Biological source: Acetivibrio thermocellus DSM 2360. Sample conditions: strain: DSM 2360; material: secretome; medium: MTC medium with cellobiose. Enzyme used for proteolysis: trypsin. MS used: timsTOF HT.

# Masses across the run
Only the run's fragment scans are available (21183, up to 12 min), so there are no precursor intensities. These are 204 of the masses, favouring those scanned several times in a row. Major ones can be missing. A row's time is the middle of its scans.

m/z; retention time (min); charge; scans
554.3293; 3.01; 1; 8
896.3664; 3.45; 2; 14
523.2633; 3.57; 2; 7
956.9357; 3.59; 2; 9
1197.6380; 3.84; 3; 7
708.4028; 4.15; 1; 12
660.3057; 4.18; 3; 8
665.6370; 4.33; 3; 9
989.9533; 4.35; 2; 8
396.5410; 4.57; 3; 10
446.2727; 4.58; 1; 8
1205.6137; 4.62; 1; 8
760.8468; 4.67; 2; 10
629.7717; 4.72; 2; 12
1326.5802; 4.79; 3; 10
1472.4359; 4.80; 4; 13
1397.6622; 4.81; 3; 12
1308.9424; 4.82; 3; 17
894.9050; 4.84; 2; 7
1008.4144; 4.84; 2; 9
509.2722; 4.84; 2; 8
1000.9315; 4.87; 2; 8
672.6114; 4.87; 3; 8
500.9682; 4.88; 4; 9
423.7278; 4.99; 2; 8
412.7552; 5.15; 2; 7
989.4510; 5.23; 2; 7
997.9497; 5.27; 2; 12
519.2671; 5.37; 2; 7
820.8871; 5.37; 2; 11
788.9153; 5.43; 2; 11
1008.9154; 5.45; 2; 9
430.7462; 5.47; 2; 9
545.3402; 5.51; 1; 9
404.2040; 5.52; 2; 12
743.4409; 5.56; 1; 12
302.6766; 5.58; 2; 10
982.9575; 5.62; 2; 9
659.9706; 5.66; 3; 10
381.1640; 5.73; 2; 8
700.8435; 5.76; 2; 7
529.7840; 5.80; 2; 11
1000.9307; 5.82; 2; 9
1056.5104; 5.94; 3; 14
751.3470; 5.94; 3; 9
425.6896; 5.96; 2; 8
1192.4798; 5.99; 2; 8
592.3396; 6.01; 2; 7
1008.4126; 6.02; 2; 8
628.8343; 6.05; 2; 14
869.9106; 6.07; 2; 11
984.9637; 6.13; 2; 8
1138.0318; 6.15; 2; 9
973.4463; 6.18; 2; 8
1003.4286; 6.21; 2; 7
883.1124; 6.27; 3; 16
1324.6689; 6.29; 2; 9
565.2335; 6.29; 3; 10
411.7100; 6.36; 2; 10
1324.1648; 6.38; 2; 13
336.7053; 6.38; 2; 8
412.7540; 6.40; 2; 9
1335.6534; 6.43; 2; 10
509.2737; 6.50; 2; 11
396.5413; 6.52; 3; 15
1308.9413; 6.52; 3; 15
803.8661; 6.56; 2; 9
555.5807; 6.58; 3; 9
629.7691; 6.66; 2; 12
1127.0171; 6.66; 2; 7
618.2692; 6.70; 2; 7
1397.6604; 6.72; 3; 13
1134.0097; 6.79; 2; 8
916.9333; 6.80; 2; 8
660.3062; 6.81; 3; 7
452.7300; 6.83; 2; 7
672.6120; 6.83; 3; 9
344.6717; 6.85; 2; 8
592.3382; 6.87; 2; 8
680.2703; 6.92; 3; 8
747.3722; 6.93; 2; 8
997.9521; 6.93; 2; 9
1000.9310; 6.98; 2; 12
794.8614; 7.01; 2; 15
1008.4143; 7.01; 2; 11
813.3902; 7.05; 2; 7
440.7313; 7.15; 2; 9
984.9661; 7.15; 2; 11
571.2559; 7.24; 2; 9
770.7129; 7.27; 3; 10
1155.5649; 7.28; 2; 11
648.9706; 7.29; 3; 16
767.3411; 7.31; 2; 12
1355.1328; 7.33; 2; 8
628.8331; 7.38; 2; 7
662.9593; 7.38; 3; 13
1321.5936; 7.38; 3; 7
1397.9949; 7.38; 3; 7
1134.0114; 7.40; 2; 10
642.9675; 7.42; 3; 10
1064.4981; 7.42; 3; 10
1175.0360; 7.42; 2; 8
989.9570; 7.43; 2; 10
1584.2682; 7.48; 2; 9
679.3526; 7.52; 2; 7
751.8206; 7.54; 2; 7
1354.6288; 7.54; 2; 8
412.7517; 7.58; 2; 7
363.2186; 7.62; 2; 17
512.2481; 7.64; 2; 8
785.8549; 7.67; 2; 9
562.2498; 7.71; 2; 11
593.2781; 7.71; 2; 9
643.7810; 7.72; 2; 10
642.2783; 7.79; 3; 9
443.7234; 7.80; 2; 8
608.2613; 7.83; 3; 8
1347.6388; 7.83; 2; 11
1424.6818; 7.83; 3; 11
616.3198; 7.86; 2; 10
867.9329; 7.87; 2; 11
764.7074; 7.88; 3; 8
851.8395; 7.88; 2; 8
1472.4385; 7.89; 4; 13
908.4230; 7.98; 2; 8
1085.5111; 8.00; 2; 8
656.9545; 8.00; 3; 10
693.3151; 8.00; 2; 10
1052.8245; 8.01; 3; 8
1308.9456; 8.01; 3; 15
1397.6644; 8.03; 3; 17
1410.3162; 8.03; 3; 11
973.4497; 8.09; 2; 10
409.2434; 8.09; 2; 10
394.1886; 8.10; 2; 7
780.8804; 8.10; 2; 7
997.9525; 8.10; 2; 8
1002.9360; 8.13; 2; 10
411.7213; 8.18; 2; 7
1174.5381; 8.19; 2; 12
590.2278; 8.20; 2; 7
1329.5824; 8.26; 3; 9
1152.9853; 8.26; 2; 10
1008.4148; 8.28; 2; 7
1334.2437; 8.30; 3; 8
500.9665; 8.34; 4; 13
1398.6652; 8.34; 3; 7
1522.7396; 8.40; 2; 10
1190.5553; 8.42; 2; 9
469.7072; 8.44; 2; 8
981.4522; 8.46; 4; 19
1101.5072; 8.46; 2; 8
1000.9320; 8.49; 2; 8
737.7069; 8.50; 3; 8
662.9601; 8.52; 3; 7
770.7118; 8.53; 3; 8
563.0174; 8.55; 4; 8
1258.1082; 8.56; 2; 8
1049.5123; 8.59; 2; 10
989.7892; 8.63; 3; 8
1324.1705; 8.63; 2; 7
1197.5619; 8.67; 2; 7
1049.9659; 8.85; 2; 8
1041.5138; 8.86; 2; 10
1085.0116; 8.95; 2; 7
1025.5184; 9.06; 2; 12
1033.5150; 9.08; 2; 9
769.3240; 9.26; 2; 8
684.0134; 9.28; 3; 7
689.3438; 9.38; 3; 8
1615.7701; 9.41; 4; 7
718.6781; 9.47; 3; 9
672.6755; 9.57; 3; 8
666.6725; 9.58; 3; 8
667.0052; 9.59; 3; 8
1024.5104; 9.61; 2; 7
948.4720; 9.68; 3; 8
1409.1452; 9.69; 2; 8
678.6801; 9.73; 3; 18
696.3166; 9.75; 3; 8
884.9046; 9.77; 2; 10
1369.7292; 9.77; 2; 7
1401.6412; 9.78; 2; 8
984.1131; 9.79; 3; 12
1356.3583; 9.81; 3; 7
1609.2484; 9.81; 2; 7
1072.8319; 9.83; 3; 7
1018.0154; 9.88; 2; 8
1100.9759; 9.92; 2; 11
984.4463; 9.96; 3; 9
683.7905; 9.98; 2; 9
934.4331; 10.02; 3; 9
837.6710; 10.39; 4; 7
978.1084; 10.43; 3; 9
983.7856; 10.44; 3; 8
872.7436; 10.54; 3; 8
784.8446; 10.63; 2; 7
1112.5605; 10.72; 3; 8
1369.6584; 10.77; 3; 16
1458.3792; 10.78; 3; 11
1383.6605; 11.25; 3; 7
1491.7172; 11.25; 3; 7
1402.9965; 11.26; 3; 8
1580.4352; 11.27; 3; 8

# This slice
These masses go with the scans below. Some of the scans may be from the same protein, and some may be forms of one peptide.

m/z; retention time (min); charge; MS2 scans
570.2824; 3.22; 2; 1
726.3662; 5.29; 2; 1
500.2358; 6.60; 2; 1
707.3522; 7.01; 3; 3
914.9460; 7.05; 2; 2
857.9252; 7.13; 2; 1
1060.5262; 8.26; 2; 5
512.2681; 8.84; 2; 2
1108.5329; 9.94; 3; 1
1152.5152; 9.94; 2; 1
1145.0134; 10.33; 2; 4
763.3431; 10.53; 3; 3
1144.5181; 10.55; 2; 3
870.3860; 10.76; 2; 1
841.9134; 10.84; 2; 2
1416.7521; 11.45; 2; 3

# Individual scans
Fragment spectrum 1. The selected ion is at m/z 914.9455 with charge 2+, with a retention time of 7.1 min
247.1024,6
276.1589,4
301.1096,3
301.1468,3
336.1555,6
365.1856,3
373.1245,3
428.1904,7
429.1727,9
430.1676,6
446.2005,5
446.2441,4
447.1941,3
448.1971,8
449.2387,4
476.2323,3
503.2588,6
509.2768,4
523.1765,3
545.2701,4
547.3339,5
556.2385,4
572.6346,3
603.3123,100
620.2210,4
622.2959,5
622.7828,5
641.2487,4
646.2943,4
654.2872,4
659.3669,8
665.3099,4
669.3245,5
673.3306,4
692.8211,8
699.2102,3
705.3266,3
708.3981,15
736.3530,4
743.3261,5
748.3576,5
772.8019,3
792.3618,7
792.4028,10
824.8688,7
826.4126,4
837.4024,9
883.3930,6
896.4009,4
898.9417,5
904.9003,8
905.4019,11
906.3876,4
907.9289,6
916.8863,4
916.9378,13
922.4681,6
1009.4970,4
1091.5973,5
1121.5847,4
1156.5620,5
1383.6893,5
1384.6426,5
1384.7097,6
Possible peptides:
  IPQSENPATAFQVQANN (very likely, 90%)
From: Endo-1,4-beta-xylanase Z (xynZ, P10478)
Peaks accounted for: [(247.10, "y(2)"), (301.11, "y(3)-NH3"), (428.19, "y(4)-H2O"), (429.17, "y(4)-NH3"), (446.20, "y(4)"), (545.27, "y(5)"), (669.32, "b(6)"), (673.33, "y(6)"), (748.36, "b(7)-H2O"), (837.40, "b(8)"), (1009.50, "b(10)"), (1156.56, "b(11)"), (1383.69, "b(13)")]

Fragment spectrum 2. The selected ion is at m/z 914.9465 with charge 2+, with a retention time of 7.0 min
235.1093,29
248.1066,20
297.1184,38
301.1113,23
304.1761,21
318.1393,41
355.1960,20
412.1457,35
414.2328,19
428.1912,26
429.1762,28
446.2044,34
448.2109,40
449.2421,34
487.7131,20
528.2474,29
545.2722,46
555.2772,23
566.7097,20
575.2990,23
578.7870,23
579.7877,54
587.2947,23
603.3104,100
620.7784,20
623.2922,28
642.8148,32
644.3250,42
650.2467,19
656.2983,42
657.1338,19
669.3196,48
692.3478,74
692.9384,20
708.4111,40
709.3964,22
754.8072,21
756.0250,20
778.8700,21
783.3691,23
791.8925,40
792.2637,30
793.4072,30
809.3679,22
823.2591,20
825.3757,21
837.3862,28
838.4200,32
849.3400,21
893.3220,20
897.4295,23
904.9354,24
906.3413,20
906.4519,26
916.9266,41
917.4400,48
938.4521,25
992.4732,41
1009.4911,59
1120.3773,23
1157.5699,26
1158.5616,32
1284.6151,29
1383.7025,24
The same precursor as scan 1 and at about the same time. Shared peaks include scan 1's b(6), b(10), b(13), y(4) and y(5).
Possible peptides:
  IPQSENPATAFQVQANN (near certain, 99%)
From: Endo-1,4-beta-xylanase Z (xynZ, P10478)
Peaks accounted for: [(301.11, "y(3)-NH3"), (318.14, "y(3)"), (428.19, "y(4)-H2O"), (429.18, "y(4)-NH3"), (446.20, "y(4)"), (528.25, "y(5)-NH3"), (545.27, "y(5)"), (555.28, "b(5)"), (656.30, "y(6)-NH3"), (669.32, "b(6)"), (938.45, "b(9)"), (992.47, "y(9)"), (1009.49, "b(10)"), (1284.62, "b(12)"), (1383.70, "b(13)")]

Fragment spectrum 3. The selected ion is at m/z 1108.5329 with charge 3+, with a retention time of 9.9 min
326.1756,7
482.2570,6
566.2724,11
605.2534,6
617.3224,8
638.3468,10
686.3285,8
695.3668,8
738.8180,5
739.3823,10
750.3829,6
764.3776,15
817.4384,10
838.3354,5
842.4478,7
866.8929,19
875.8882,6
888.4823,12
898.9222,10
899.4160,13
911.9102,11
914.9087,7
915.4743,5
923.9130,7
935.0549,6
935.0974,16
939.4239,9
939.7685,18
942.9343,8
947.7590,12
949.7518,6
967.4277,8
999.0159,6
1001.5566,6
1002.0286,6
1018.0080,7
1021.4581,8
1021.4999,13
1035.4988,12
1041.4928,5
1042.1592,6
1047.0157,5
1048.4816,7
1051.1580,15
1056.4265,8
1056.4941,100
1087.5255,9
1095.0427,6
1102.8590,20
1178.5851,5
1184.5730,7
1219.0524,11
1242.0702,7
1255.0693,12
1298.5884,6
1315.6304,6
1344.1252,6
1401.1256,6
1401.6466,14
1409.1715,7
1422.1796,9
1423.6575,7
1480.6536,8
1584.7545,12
Possible peptides:
  GVPIDGVGFQC(+57.02)HFIN(+0.98)GM(+15.99)SPEYLASIDQNIK (very likely, 85%)
  anything else (long shot, 15%)
From: Endo-1,4-beta-xylanase Z (xynZ, P10478)
Peaks accounted for: [(482.26, "b(5)"), (617.32, "y(5)"), (638.35, "b(7)"), (695.37, "b(8)"), (739.38, "y(13)++"), (764.38, "b(14)++"), (817.44, "y(7)"), (842.45, "b(9)"), (888.48, "y(8)"), (898.92, "y(16)++"), (899.42, "y(16)++ isotope"), (914.91, "b(17)-H2O++"), (923.91, "b(17)++"), (967.43, "b(18)++"), (1001.56, "y(9)"), (1056.49, "y(28)+++"), (1102.86, "prec-NH3+++")]

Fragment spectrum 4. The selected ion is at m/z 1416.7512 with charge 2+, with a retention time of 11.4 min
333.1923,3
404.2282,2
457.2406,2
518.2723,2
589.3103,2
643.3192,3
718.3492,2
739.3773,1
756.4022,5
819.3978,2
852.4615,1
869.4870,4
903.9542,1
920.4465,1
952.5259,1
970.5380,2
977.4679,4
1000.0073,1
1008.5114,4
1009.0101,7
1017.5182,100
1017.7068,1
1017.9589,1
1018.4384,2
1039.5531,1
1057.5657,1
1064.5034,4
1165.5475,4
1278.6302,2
Possible peptides: unassigned

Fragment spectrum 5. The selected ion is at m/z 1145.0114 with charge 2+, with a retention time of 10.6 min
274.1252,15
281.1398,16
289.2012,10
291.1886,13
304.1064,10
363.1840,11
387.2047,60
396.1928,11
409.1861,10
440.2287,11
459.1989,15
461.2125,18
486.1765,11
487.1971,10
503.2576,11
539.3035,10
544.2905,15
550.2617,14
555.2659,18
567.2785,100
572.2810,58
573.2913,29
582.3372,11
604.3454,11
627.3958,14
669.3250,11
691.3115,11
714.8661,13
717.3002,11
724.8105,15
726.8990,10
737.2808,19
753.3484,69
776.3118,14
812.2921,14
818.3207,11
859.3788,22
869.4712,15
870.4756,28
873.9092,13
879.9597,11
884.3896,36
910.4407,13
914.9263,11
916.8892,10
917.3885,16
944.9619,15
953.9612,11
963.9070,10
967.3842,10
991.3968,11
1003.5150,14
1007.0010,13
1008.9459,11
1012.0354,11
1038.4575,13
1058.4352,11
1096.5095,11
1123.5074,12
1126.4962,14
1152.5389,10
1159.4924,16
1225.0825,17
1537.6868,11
Possible peptides:
  IC(+57.02)LANPNC(+57.02)N(+0.98)TFVMWGFTDK (toss-up, 60%)
  IC(+57.02)LANPN(+0.98)C(+57.02)NTFVMWGFTDK (toss-up, 40%)
The doubt is over which residue is modified.
From: Endo-1,4-beta-xylanase Z (xynZ, P10478)
Peaks accounted for (best match): [(274.13, "b(2)"), (363.18, "y(3)"), (387.20, "b(3)"), (440.23, "b(4)-H2O"), (459.20, "C(+57.02)LAN internal"), (486.18, "NPNC(+57.02) internal"), (544.29, "a(5)"), (550.26, "y(5)-NH3"), (555.27, "b(5)-NH3"), (567.28, "y(5)"), (572.28, "b(5)"), (753.35, "y(6)"), (859.38, "y(14)++"), (884.39, "y(7)"), (1058.44, "b(9)"), (1159.49, "b(10)")]

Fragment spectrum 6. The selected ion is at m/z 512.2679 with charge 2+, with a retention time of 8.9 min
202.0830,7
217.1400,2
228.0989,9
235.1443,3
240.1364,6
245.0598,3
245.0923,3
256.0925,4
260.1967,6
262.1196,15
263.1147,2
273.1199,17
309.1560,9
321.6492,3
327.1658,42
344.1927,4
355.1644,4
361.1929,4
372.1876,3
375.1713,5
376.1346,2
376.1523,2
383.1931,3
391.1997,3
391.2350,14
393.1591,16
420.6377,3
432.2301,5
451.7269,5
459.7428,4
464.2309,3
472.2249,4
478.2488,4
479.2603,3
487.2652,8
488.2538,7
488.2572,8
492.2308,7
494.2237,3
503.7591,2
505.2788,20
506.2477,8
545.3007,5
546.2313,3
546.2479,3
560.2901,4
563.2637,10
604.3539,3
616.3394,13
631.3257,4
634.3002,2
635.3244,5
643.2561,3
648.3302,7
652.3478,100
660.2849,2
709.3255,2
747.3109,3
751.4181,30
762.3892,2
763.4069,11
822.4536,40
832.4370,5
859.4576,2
Possible peptides:
  SNAVFNMIK (near certain, 99%)
From: Endo-1,4-beta-xylanase Z (xynZ, P10478)
Peaks accounted for: [(202.08, "b(2)"), (256.09, "b(3)-NH3"), (260.20, "y(2)"), (262.12, "FN internal"), (273.12, "b(3)"), (344.19, "a(4)"), (355.16, "b(4)-NH3"), (372.19, "b(4)"), (391.24, "y(3)"), (393.16, "FNM internal"), (488.25, "y(4)-NH3"), (492.23, "VFNM internal"), (503.76, "prec-NH3++"), (505.28, "y(4)"), (635.32, "y(5)-NH3"), (652.35, "y(5)"), (747.31, "b(7)-NH3"), (751.42, "y(6)"), (822.45, "y(7)")]

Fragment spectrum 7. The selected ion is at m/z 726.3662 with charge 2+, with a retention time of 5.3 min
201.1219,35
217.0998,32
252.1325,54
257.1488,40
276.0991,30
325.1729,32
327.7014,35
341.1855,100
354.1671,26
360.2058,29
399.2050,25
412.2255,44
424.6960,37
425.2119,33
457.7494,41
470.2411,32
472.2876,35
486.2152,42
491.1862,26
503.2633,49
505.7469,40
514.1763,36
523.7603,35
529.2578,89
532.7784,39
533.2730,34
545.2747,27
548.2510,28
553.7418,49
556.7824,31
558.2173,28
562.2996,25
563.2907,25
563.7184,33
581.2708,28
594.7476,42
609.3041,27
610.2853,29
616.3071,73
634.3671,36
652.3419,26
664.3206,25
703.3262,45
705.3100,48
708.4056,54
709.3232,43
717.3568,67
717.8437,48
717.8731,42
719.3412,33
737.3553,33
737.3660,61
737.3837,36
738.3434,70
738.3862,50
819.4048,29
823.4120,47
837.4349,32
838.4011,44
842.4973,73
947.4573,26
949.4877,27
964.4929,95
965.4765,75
Possible peptides:
  PATAFQVQANNYK (likely, 75%)
  anything else (long shot, 25%)
From: Endo-1,4-beta-xylanase Z (xynZ, P10478), if the peptide is right
Peaks accounted for: [(252.13, "b(3)-H2O"), (341.19, "b(4)"), (470.24, "b(5)-H2O"), (503.26, "FQVQ internal"), (609.30, "y(5)"), (616.31, "b(6)"), (717.36, "prec-H2O++"), (737.36, "y(6)"), (819.40, "y(7)-NH3"), (947.46, "y(8)-NH3"), (964.49, "y(8)")]

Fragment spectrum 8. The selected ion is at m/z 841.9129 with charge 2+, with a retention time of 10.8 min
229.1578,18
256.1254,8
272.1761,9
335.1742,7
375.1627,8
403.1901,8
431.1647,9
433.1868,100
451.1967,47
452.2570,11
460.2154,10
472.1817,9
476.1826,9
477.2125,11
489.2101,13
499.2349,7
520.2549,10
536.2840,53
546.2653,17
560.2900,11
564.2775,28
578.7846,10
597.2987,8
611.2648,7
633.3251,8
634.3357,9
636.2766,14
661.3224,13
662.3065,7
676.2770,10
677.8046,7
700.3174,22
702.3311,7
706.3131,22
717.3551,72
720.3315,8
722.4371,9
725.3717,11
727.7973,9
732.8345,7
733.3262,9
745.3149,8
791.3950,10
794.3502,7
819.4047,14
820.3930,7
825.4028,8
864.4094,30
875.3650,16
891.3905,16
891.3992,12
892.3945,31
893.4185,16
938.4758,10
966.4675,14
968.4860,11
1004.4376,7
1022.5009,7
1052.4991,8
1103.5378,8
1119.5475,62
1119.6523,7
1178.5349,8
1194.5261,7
Possible peptides:
  YTWIPGTFPGYGNPL (very likely, 85%)
  anything else (long shot, 15%)
From: Endo-1,4-beta-xylanase Z (xynZ, P10478)
Peaks accounted for: [(229.16, "y(2)"), (375.16, "PGYG internal"), (433.19, "b(3)-H2O"), (451.20, "b(3)"), (489.21, "PGYGN internal"), (536.28, "a(4)"), (546.27, "b(4)-H2O"), (564.28, "b(4)"), (661.32, "b(5)"), (700.32, "y(7)-NH3"), (717.36, "y(7)"), (819.40, "b(7)"), (864.41, "y(8)"), (938.48, "a(8)"), (966.47, "b(8)"), (1022.50, "y(10)"), (1119.55, "y(11)")]

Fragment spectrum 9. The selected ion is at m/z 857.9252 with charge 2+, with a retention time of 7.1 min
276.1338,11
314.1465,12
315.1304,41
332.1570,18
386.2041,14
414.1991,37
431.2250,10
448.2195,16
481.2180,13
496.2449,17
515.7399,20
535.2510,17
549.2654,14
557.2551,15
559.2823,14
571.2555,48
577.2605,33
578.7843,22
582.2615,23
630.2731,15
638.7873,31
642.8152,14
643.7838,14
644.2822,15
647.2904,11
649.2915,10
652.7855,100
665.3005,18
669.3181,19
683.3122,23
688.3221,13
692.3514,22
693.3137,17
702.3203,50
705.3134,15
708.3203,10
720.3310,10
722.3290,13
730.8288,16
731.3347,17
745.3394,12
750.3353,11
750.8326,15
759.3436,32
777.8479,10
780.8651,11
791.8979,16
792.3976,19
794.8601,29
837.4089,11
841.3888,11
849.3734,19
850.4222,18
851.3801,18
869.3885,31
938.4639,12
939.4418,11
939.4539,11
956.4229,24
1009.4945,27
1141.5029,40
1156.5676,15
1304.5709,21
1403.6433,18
Against scan 1, this peptide measures about 114.04 Da lighter. The peaks in common include that scan's b(6), b(8), b(10) and b(11). Moved by the same mass: scan 1's y(4) to 332.16 (y(3) here), y(5) to 431.23 (y(4) here), y(6) to 559.28 (y(5) here).
Possible peptides:
  IPQSENPATAFQVQAN (very likely, 90%)
From: Endo-1,4-beta-xylanase Z (xynZ, P10478)
Peaks accounted for: [(314.15, "y(3)-H2O"), (315.13, "y(3)-NH3"), (332.16, "y(3)"), (414.20, "y(4)-NH3"), (431.23, "y(4)"), (559.28, "y(5)"), (669.32, "b(6)"), (837.41, "b(8)"), (938.46, "b(9)"), (1009.49, "b(10)"), (1156.57, "b(11)")]

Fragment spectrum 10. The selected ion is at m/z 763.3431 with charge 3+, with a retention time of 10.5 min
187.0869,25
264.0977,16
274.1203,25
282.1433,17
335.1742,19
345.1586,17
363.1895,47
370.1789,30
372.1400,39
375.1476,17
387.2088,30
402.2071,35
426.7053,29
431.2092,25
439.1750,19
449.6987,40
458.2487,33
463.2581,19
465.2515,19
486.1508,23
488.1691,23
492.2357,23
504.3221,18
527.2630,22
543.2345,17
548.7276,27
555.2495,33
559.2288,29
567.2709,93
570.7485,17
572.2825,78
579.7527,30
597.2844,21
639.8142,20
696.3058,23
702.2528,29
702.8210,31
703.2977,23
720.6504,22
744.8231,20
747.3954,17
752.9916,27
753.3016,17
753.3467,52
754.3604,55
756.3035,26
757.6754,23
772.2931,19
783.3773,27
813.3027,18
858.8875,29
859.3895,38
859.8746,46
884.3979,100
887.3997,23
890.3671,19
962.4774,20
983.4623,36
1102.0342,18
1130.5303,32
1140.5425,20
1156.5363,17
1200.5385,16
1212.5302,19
Possible peptides:
  IC(+57.02)LANPNC(+57.02)NTFVMWGFTDK (very likely, 90%)
From: Endo-1,4-beta-xylanase Z (xynZ, P10478)
Peaks accounted for: [(274.12, "b(2)"), (345.16, "C(+57.02)LA internal"), (363.19, "y(3)"), (375.15, "MWG internal"), (387.21, "b(3)"), (458.25, "b(4)"), (492.24, "y(8)++"), (555.25, "b(5)-NH3"), (567.27, "y(5)"), (572.28, "b(5)"), (744.82, "y(12)-NH3++"), (753.35, "y(6)"), (757.68, "prec-NH3+++"), (783.38, "b(7)"), (858.89, "y(14)++"), (859.39, "y(14)++ isotope"), (884.40, "y(7)"), (983.46, "y(8)"), (1130.53, "y(9)")]

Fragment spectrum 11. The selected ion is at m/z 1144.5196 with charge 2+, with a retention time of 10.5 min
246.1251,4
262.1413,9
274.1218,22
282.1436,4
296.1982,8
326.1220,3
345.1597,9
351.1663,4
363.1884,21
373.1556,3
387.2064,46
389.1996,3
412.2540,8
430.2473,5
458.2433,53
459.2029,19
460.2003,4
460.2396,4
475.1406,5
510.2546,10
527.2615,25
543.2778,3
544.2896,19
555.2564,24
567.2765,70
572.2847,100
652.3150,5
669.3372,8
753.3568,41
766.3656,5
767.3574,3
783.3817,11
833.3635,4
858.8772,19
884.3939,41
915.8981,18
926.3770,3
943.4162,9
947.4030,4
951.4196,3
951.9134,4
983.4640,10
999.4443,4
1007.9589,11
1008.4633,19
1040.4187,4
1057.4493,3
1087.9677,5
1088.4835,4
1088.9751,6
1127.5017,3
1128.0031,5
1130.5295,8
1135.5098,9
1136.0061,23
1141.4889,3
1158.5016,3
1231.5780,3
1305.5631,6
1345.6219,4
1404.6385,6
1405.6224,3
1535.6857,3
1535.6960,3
The same neutral mass as scan 10, in a different charge state and at about the same time. Shared peaks include that scan's b(7), y(3), y(5), y(6), y(7), y(8), y(9) and y(14)++.
Possible peptides:
  IC(+57.02)LANPNC(+57.02)NTFVMWGFTDK (near certain, 99%)
From: Endo-1,4-beta-xylanase Z (xynZ, P10478)
Peaks accounted for: [(246.13, "a(2)"), (262.14, "y(2)"), (274.12, "b(2)"), (345.16, "C(+57.02)LA internal"), (363.19, "y(3)"), (387.21, "b(3)"), (430.25, "a(4)"), (458.24, "b(4)"), (459.20, "C(+57.02)LAN internal"), (510.25, "y(4)"), (544.29, "a(5)"), (555.26, "b(5)-NH3"), (567.28, "y(5)"), (572.28, "b(5)"), (652.32, "b(6)-NH3"), (669.34, "b(6)"), (753.36, "y(6)"), (783.38, "b(7)"), (858.88, "y(14)++"), (884.39, "y(7)"), (915.90, "y(15)++"), (926.38, "b(8)-NH3"), (943.42, "b(8)"), (951.42, "y(16)++"), (951.91, "y(16)++ isotope"), (983.46, "y(8)"), (999.44, "y(17)-NH3++"), (1007.96, "y(17)++"), (1008.46, "y(17)++ isotope"), (1040.42, "b(9)-NH3"), (1057.45, "b(9)"), (1087.97, "y(18)++"), (1130.53, "y(9)"), (1135.51, "prec-H2O++"), (1136.01, "prec-NH3++"), (1158.50, "b(10)"), (1231.58, "y(10)"), (1305.56, "b(11)"), (1345.62, "y(11)"), (1404.64, "b(12)"), (1535.69, "b(13)")]

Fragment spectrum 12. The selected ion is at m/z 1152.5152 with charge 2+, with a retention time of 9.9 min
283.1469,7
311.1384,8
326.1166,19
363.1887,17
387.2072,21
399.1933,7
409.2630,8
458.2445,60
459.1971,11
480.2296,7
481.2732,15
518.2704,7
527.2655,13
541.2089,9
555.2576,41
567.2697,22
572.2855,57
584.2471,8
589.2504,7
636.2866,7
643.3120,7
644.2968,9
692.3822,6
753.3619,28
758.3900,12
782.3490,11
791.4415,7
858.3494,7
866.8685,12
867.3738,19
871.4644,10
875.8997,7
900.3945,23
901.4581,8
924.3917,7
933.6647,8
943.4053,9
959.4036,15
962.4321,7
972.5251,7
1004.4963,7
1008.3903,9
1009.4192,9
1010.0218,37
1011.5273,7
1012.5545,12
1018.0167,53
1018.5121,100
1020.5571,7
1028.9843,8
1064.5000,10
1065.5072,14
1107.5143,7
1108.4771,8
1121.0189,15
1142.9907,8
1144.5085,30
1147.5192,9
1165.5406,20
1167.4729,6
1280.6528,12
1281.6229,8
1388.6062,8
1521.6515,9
Relative to scan 11, this peptide measures about 15.99 Da heavier. Shared peaks include scan 11's b(3), b(4), b(5), b(8), y(3), y(5) and y(6). Shifted by that mass, divided by the ion's charge: scan 11's y(7) to 900.39, y(14)++ to 866.87, y(16)++ to 959.40.
Possible peptides:
  IC(+57.02)LANPNC(+57.02)NTFVM(+15.99)WGFTDK (near certain, 99%)
From: Endo-1,4-beta-xylanase Z (xynZ, P10478)
Peaks accounted for: [(363.19, "y(3)"), (387.21, "b(3)"), (458.24, "b(4)"), (555.26, "b(5)-NH3"), (567.27, "y(5)"), (572.29, "b(5)"), (753.36, "y(6)"), (858.35, "y(14)-NH3++"), (866.87, "y(14)++"), (867.37, "y(14)++ isotope"), (900.39, "y(7)"), (943.41, "b(8)"), (959.40, "y(16)++"), (1521.65, "y(12)")]

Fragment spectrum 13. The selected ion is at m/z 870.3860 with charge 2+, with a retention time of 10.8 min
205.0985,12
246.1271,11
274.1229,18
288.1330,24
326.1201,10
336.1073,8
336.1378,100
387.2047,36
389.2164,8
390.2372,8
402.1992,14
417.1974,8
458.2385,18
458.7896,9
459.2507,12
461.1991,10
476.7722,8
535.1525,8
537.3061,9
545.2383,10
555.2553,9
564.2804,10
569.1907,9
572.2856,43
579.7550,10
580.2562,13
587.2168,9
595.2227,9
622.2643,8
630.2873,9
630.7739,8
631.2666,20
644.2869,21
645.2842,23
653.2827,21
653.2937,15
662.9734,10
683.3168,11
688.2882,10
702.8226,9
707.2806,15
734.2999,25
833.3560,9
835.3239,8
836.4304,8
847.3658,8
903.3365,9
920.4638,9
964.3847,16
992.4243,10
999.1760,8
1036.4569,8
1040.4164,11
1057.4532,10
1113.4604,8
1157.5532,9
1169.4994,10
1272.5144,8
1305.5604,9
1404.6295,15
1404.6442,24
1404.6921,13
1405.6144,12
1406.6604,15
Relative to scan 10, the neutral mass is about 548.25 Da lighter. Shared peaks include that scan's b(2), b(3), b(4) and b(5). Shifted by that mass: scan 10's y(6) to 205.10 (y(1) here).
Possible peptides:
  IC(+57.02)LANPNC(+57.02)NTFVMW (near certain, 99%)
From: Endo-1,4-beta-xylanase Z (xynZ, P10478)
Peaks accounted for: [(205.10, "y(1)"), (246.13, "a(2)"), (274.12, "b(2)"), (336.14, "y(2)"), (387.20, "b(3)"), (417.20, "y(3)-H2O"), (458.24, "b(4)"), (555.26, "b(5)-NH3"), (572.29, "b(5)"), (683.32, "y(5)"), (1040.42, "b(9)-NH3"), (1057.45, "b(9)"), (1305.56, "b(11)"), (1404.64, "b(12)")]

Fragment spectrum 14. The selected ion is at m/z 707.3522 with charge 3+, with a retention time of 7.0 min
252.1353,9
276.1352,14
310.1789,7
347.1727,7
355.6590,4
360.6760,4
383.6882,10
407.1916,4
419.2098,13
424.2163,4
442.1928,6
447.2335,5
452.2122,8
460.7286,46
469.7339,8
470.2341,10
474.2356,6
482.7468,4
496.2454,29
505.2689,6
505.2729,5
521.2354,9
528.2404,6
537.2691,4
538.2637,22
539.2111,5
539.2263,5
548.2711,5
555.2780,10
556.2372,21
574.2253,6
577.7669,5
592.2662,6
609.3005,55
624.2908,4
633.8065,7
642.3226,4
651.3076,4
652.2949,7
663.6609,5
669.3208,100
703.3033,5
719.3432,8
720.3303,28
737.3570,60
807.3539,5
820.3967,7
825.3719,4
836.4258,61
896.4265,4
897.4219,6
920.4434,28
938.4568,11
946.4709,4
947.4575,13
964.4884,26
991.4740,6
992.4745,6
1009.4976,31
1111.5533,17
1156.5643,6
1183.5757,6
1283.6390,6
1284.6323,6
Against scan 2, this peptide measures about 291.16 Da heavier. Shared peaks include that scan's b(5), b(6), b(9), b(10) and b(12). Shifted by that mass: scan 2's y(3) to 609.30 (y(5) here), y(4) to 737.36 (y(6) here), y(5) to 836.43 (y(7) here), y(9) to 1283.64 (y(11) here).
Possible peptides:
  IPQSENPATAFQVQANNYK (near certain, 99%)
From: Endo-1,4-beta-xylanase Z (xynZ, P10478)
Peaks accounted for: [(276.14, "FQ internal"), (310.18, "y(2)"), (347.17, "AFQ internal"), (407.19, "y(3)-NH3"), (424.22, "y(3)"), (442.19, "PQSE internal"), (474.24, "y(8)-NH3++"), (482.75, "y(8)++"), (521.24, "y(4)-NH3"), (537.27, "b(5)-H2O"), (538.26, "y(4)"), (555.28, "b(5)"), (556.24, "PQSEN internal"), (609.30, "y(5)"), (633.81, "y(11)-NH3++"), (642.32, "y(11)++"), (651.31, "b(6)-H2O"), (652.29, "b(6)-NH3"), (669.32, "b(6)"), (720.33, "y(6)-NH3"), (737.36, "y(6)"), (836.43, "y(7)"), (920.44, "b(9)-H2O"), (938.46, "b(9)"), (947.46, "y(8)-NH3"), (964.49, "y(8)"), (992.47, "b(10)-NH3"), (1009.50, "b(10)"), (1111.55, "y(9)"), (1156.56, "b(11)"), (1283.64, "y(11)"), (1284.63, "b(12)")]

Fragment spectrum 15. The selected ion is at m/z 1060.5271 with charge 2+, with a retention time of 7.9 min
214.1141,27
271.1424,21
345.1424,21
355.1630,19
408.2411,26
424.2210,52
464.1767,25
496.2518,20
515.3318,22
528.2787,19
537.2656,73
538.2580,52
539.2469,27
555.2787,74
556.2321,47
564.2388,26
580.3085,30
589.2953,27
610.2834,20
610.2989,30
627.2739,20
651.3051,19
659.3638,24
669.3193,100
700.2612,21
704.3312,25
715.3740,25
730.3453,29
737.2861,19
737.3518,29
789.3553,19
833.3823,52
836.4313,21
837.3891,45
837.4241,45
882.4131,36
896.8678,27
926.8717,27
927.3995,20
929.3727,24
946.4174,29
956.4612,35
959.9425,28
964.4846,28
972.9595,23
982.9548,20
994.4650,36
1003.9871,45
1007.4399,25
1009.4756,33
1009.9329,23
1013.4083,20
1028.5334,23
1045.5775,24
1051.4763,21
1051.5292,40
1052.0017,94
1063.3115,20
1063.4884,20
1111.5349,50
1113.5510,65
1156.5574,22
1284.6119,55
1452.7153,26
Same neutral mass as scan 14, at another charge. The peaks in common include that scan's b(11), b(12), y(3), y(4), y(6), y(7), y(8) and y(9).
Possible peptides:
  IPQSENPATAFQVQANNYK (near certain, 99%)
From: Endo-1,4-beta-xylanase Z (xynZ, P10478)
Peaks accounted for: [(345.14, "QSE internal"), (424.22, "y(3)"), (537.27, "b(5)-H2O"), (538.26, "y(4)"), (555.28, "b(5)"), (556.23, "PQSEN internal"), (651.31, "b(6)-H2O"), (669.32, "b(6)"), (737.35, "y(6)"), (836.43, "y(7)"), (837.42, "b(8)"), (882.41, "y(16)-H2O++"), (964.48, "y(8)"), (1003.99, "y(18)++"), (1009.48, "b(10)"), (1051.53, "prec-H2O++"), (1052.00, "prec-NH3++"), (1111.53, "y(9)"), (1156.56, "b(11)"), (1284.61, "b(12)")]

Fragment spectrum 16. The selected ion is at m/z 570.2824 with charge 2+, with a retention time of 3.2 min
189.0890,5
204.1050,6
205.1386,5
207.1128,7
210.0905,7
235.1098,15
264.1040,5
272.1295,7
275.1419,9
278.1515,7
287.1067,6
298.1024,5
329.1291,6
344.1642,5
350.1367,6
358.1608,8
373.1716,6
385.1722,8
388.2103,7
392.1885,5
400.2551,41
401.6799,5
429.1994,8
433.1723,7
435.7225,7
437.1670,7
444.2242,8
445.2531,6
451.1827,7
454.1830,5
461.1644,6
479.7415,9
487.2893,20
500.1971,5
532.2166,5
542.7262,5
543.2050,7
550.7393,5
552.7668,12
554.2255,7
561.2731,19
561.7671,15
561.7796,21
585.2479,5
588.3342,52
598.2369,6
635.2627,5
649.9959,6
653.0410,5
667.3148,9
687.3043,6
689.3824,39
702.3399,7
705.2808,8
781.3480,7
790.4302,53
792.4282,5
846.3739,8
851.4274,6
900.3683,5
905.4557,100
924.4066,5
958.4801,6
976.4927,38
Possible peptides:
  YADTTTSPVGK (near certain, 99%)
From: Thiamine pyrophosphate TPP-binding domain-containing protein (Cthe_2393, A3DI16)
Peaks accounted for: [(189.09, "TS internal"), (207.11, "a(2)"), (235.11, "b(2)"), (350.14, "b(3)"), (400.26, "y(4)"), (433.17, "b(4)-H2O"), (444.22, "y(9)-H2O++"), (451.18, "b(4)"), (479.74, "y(10)-H2O++"), (487.29, "y(5)"), (561.27, "prec-H2O++"), (561.77, "prec-NH3++"), (561.78, "prec-H2O++ isotope"), (588.33, "y(6)"), (635.26, "b(6)-H2O"), (689.38, "y(7)"), (790.43, "y(8)"), (905.46, "y(9)"), (958.48, "y(10)-H2O"), (976.49, "y(10)")]

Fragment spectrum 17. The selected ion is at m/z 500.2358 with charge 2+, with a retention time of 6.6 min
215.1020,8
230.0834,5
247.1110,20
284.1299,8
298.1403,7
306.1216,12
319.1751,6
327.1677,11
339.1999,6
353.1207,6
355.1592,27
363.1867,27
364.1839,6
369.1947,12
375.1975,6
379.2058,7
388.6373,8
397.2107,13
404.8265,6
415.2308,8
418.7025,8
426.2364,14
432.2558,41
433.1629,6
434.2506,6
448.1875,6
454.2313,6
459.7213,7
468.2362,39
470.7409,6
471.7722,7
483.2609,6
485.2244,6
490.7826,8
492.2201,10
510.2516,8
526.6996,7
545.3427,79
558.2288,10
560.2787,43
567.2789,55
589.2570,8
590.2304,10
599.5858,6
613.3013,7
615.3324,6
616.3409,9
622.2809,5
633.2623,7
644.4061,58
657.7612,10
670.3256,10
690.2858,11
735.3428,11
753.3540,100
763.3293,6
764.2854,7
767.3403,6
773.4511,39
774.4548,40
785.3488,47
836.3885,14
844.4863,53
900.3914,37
Relative to scan 12, this peptide measures about 1304.56 Da lighter. Shared peaks include scan 12's y(3), y(5), y(6) and y(7).
Possible peptides:
  VM(+15.99)WGFTDK (near certain, 99%)
From: Endo-1,4-beta-xylanase Z (xynZ, P10478)
Peaks accounted for: [(247.11, "b(2)"), (363.19, "y(3)"), (369.19, "b(3)-CH4SO"), (468.24, "prec-CH4SO++"), (492.22, "WGFT internal"), (510.25, "y(4)"), (567.28, "y(5)"), (735.34, "y(6)-H2O"), (753.35, "y(6)"), (836.39, "y(7)-CH4SO"), (900.39, "y(7)")]

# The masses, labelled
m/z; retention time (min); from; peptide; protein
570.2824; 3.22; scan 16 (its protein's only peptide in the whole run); YADTTTSPVGK; Thiamine pyrophosphate TPP-binding domain-containing protein (A3DI16) (rests on one peptide)
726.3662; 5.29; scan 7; PATAFQVQANNYK (uncertain); xynZ, if the peptide is right
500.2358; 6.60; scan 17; VM(+15.99)WGFTDK; xynZ
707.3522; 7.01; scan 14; IPQSENPATAFQVQANNYK; xynZ
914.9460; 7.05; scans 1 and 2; IPQSENPATAFQVQANN; xynZ
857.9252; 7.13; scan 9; IPQSENPATAFQVQAN; xynZ
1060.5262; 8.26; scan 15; IPQSENPATAFQVQANNYK; xynZ
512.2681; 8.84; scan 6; SNAVFNMIK; xynZ
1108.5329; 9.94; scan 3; GVPIDGVGFQC(+57.02)HFIN(+0.98)GM(+15.99)SPEYLASIDQNIK; xynZ
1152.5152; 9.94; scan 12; IC(+57.02)LANPNC(+57.02)NTFVM(+15.99)WGFTDK; xynZ
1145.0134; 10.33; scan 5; IC(+57.02)LANPNC(+57.02)N(+0.98)TFVMWGFTDK (site uncertain); xynZ
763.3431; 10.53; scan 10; IC(+57.02)LANPNC(+57.02)NTFVMWGFTDK; xynZ
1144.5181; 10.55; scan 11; IC(+57.02)LANPNC(+57.02)NTFVMWGFTDK; xynZ
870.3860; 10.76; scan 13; IC(+57.02)LANPNC(+57.02)NTFVMW; xynZ
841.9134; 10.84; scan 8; YTWIPGTFPGYGNPL; xynZ
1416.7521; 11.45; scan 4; not assigned; -

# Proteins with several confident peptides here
- Scans 1, 2, 3, 5, 6, 8, 9, 10, 11, 12, 13, 14, 15 and 17: 9 peptides of Endo-1,4-beta-xylanase Z (xynZ, P10478). These scans cover residues 698-706, 712-741, 759-777 and 782-815 of its 837 residues. Scan 7 may belong here too.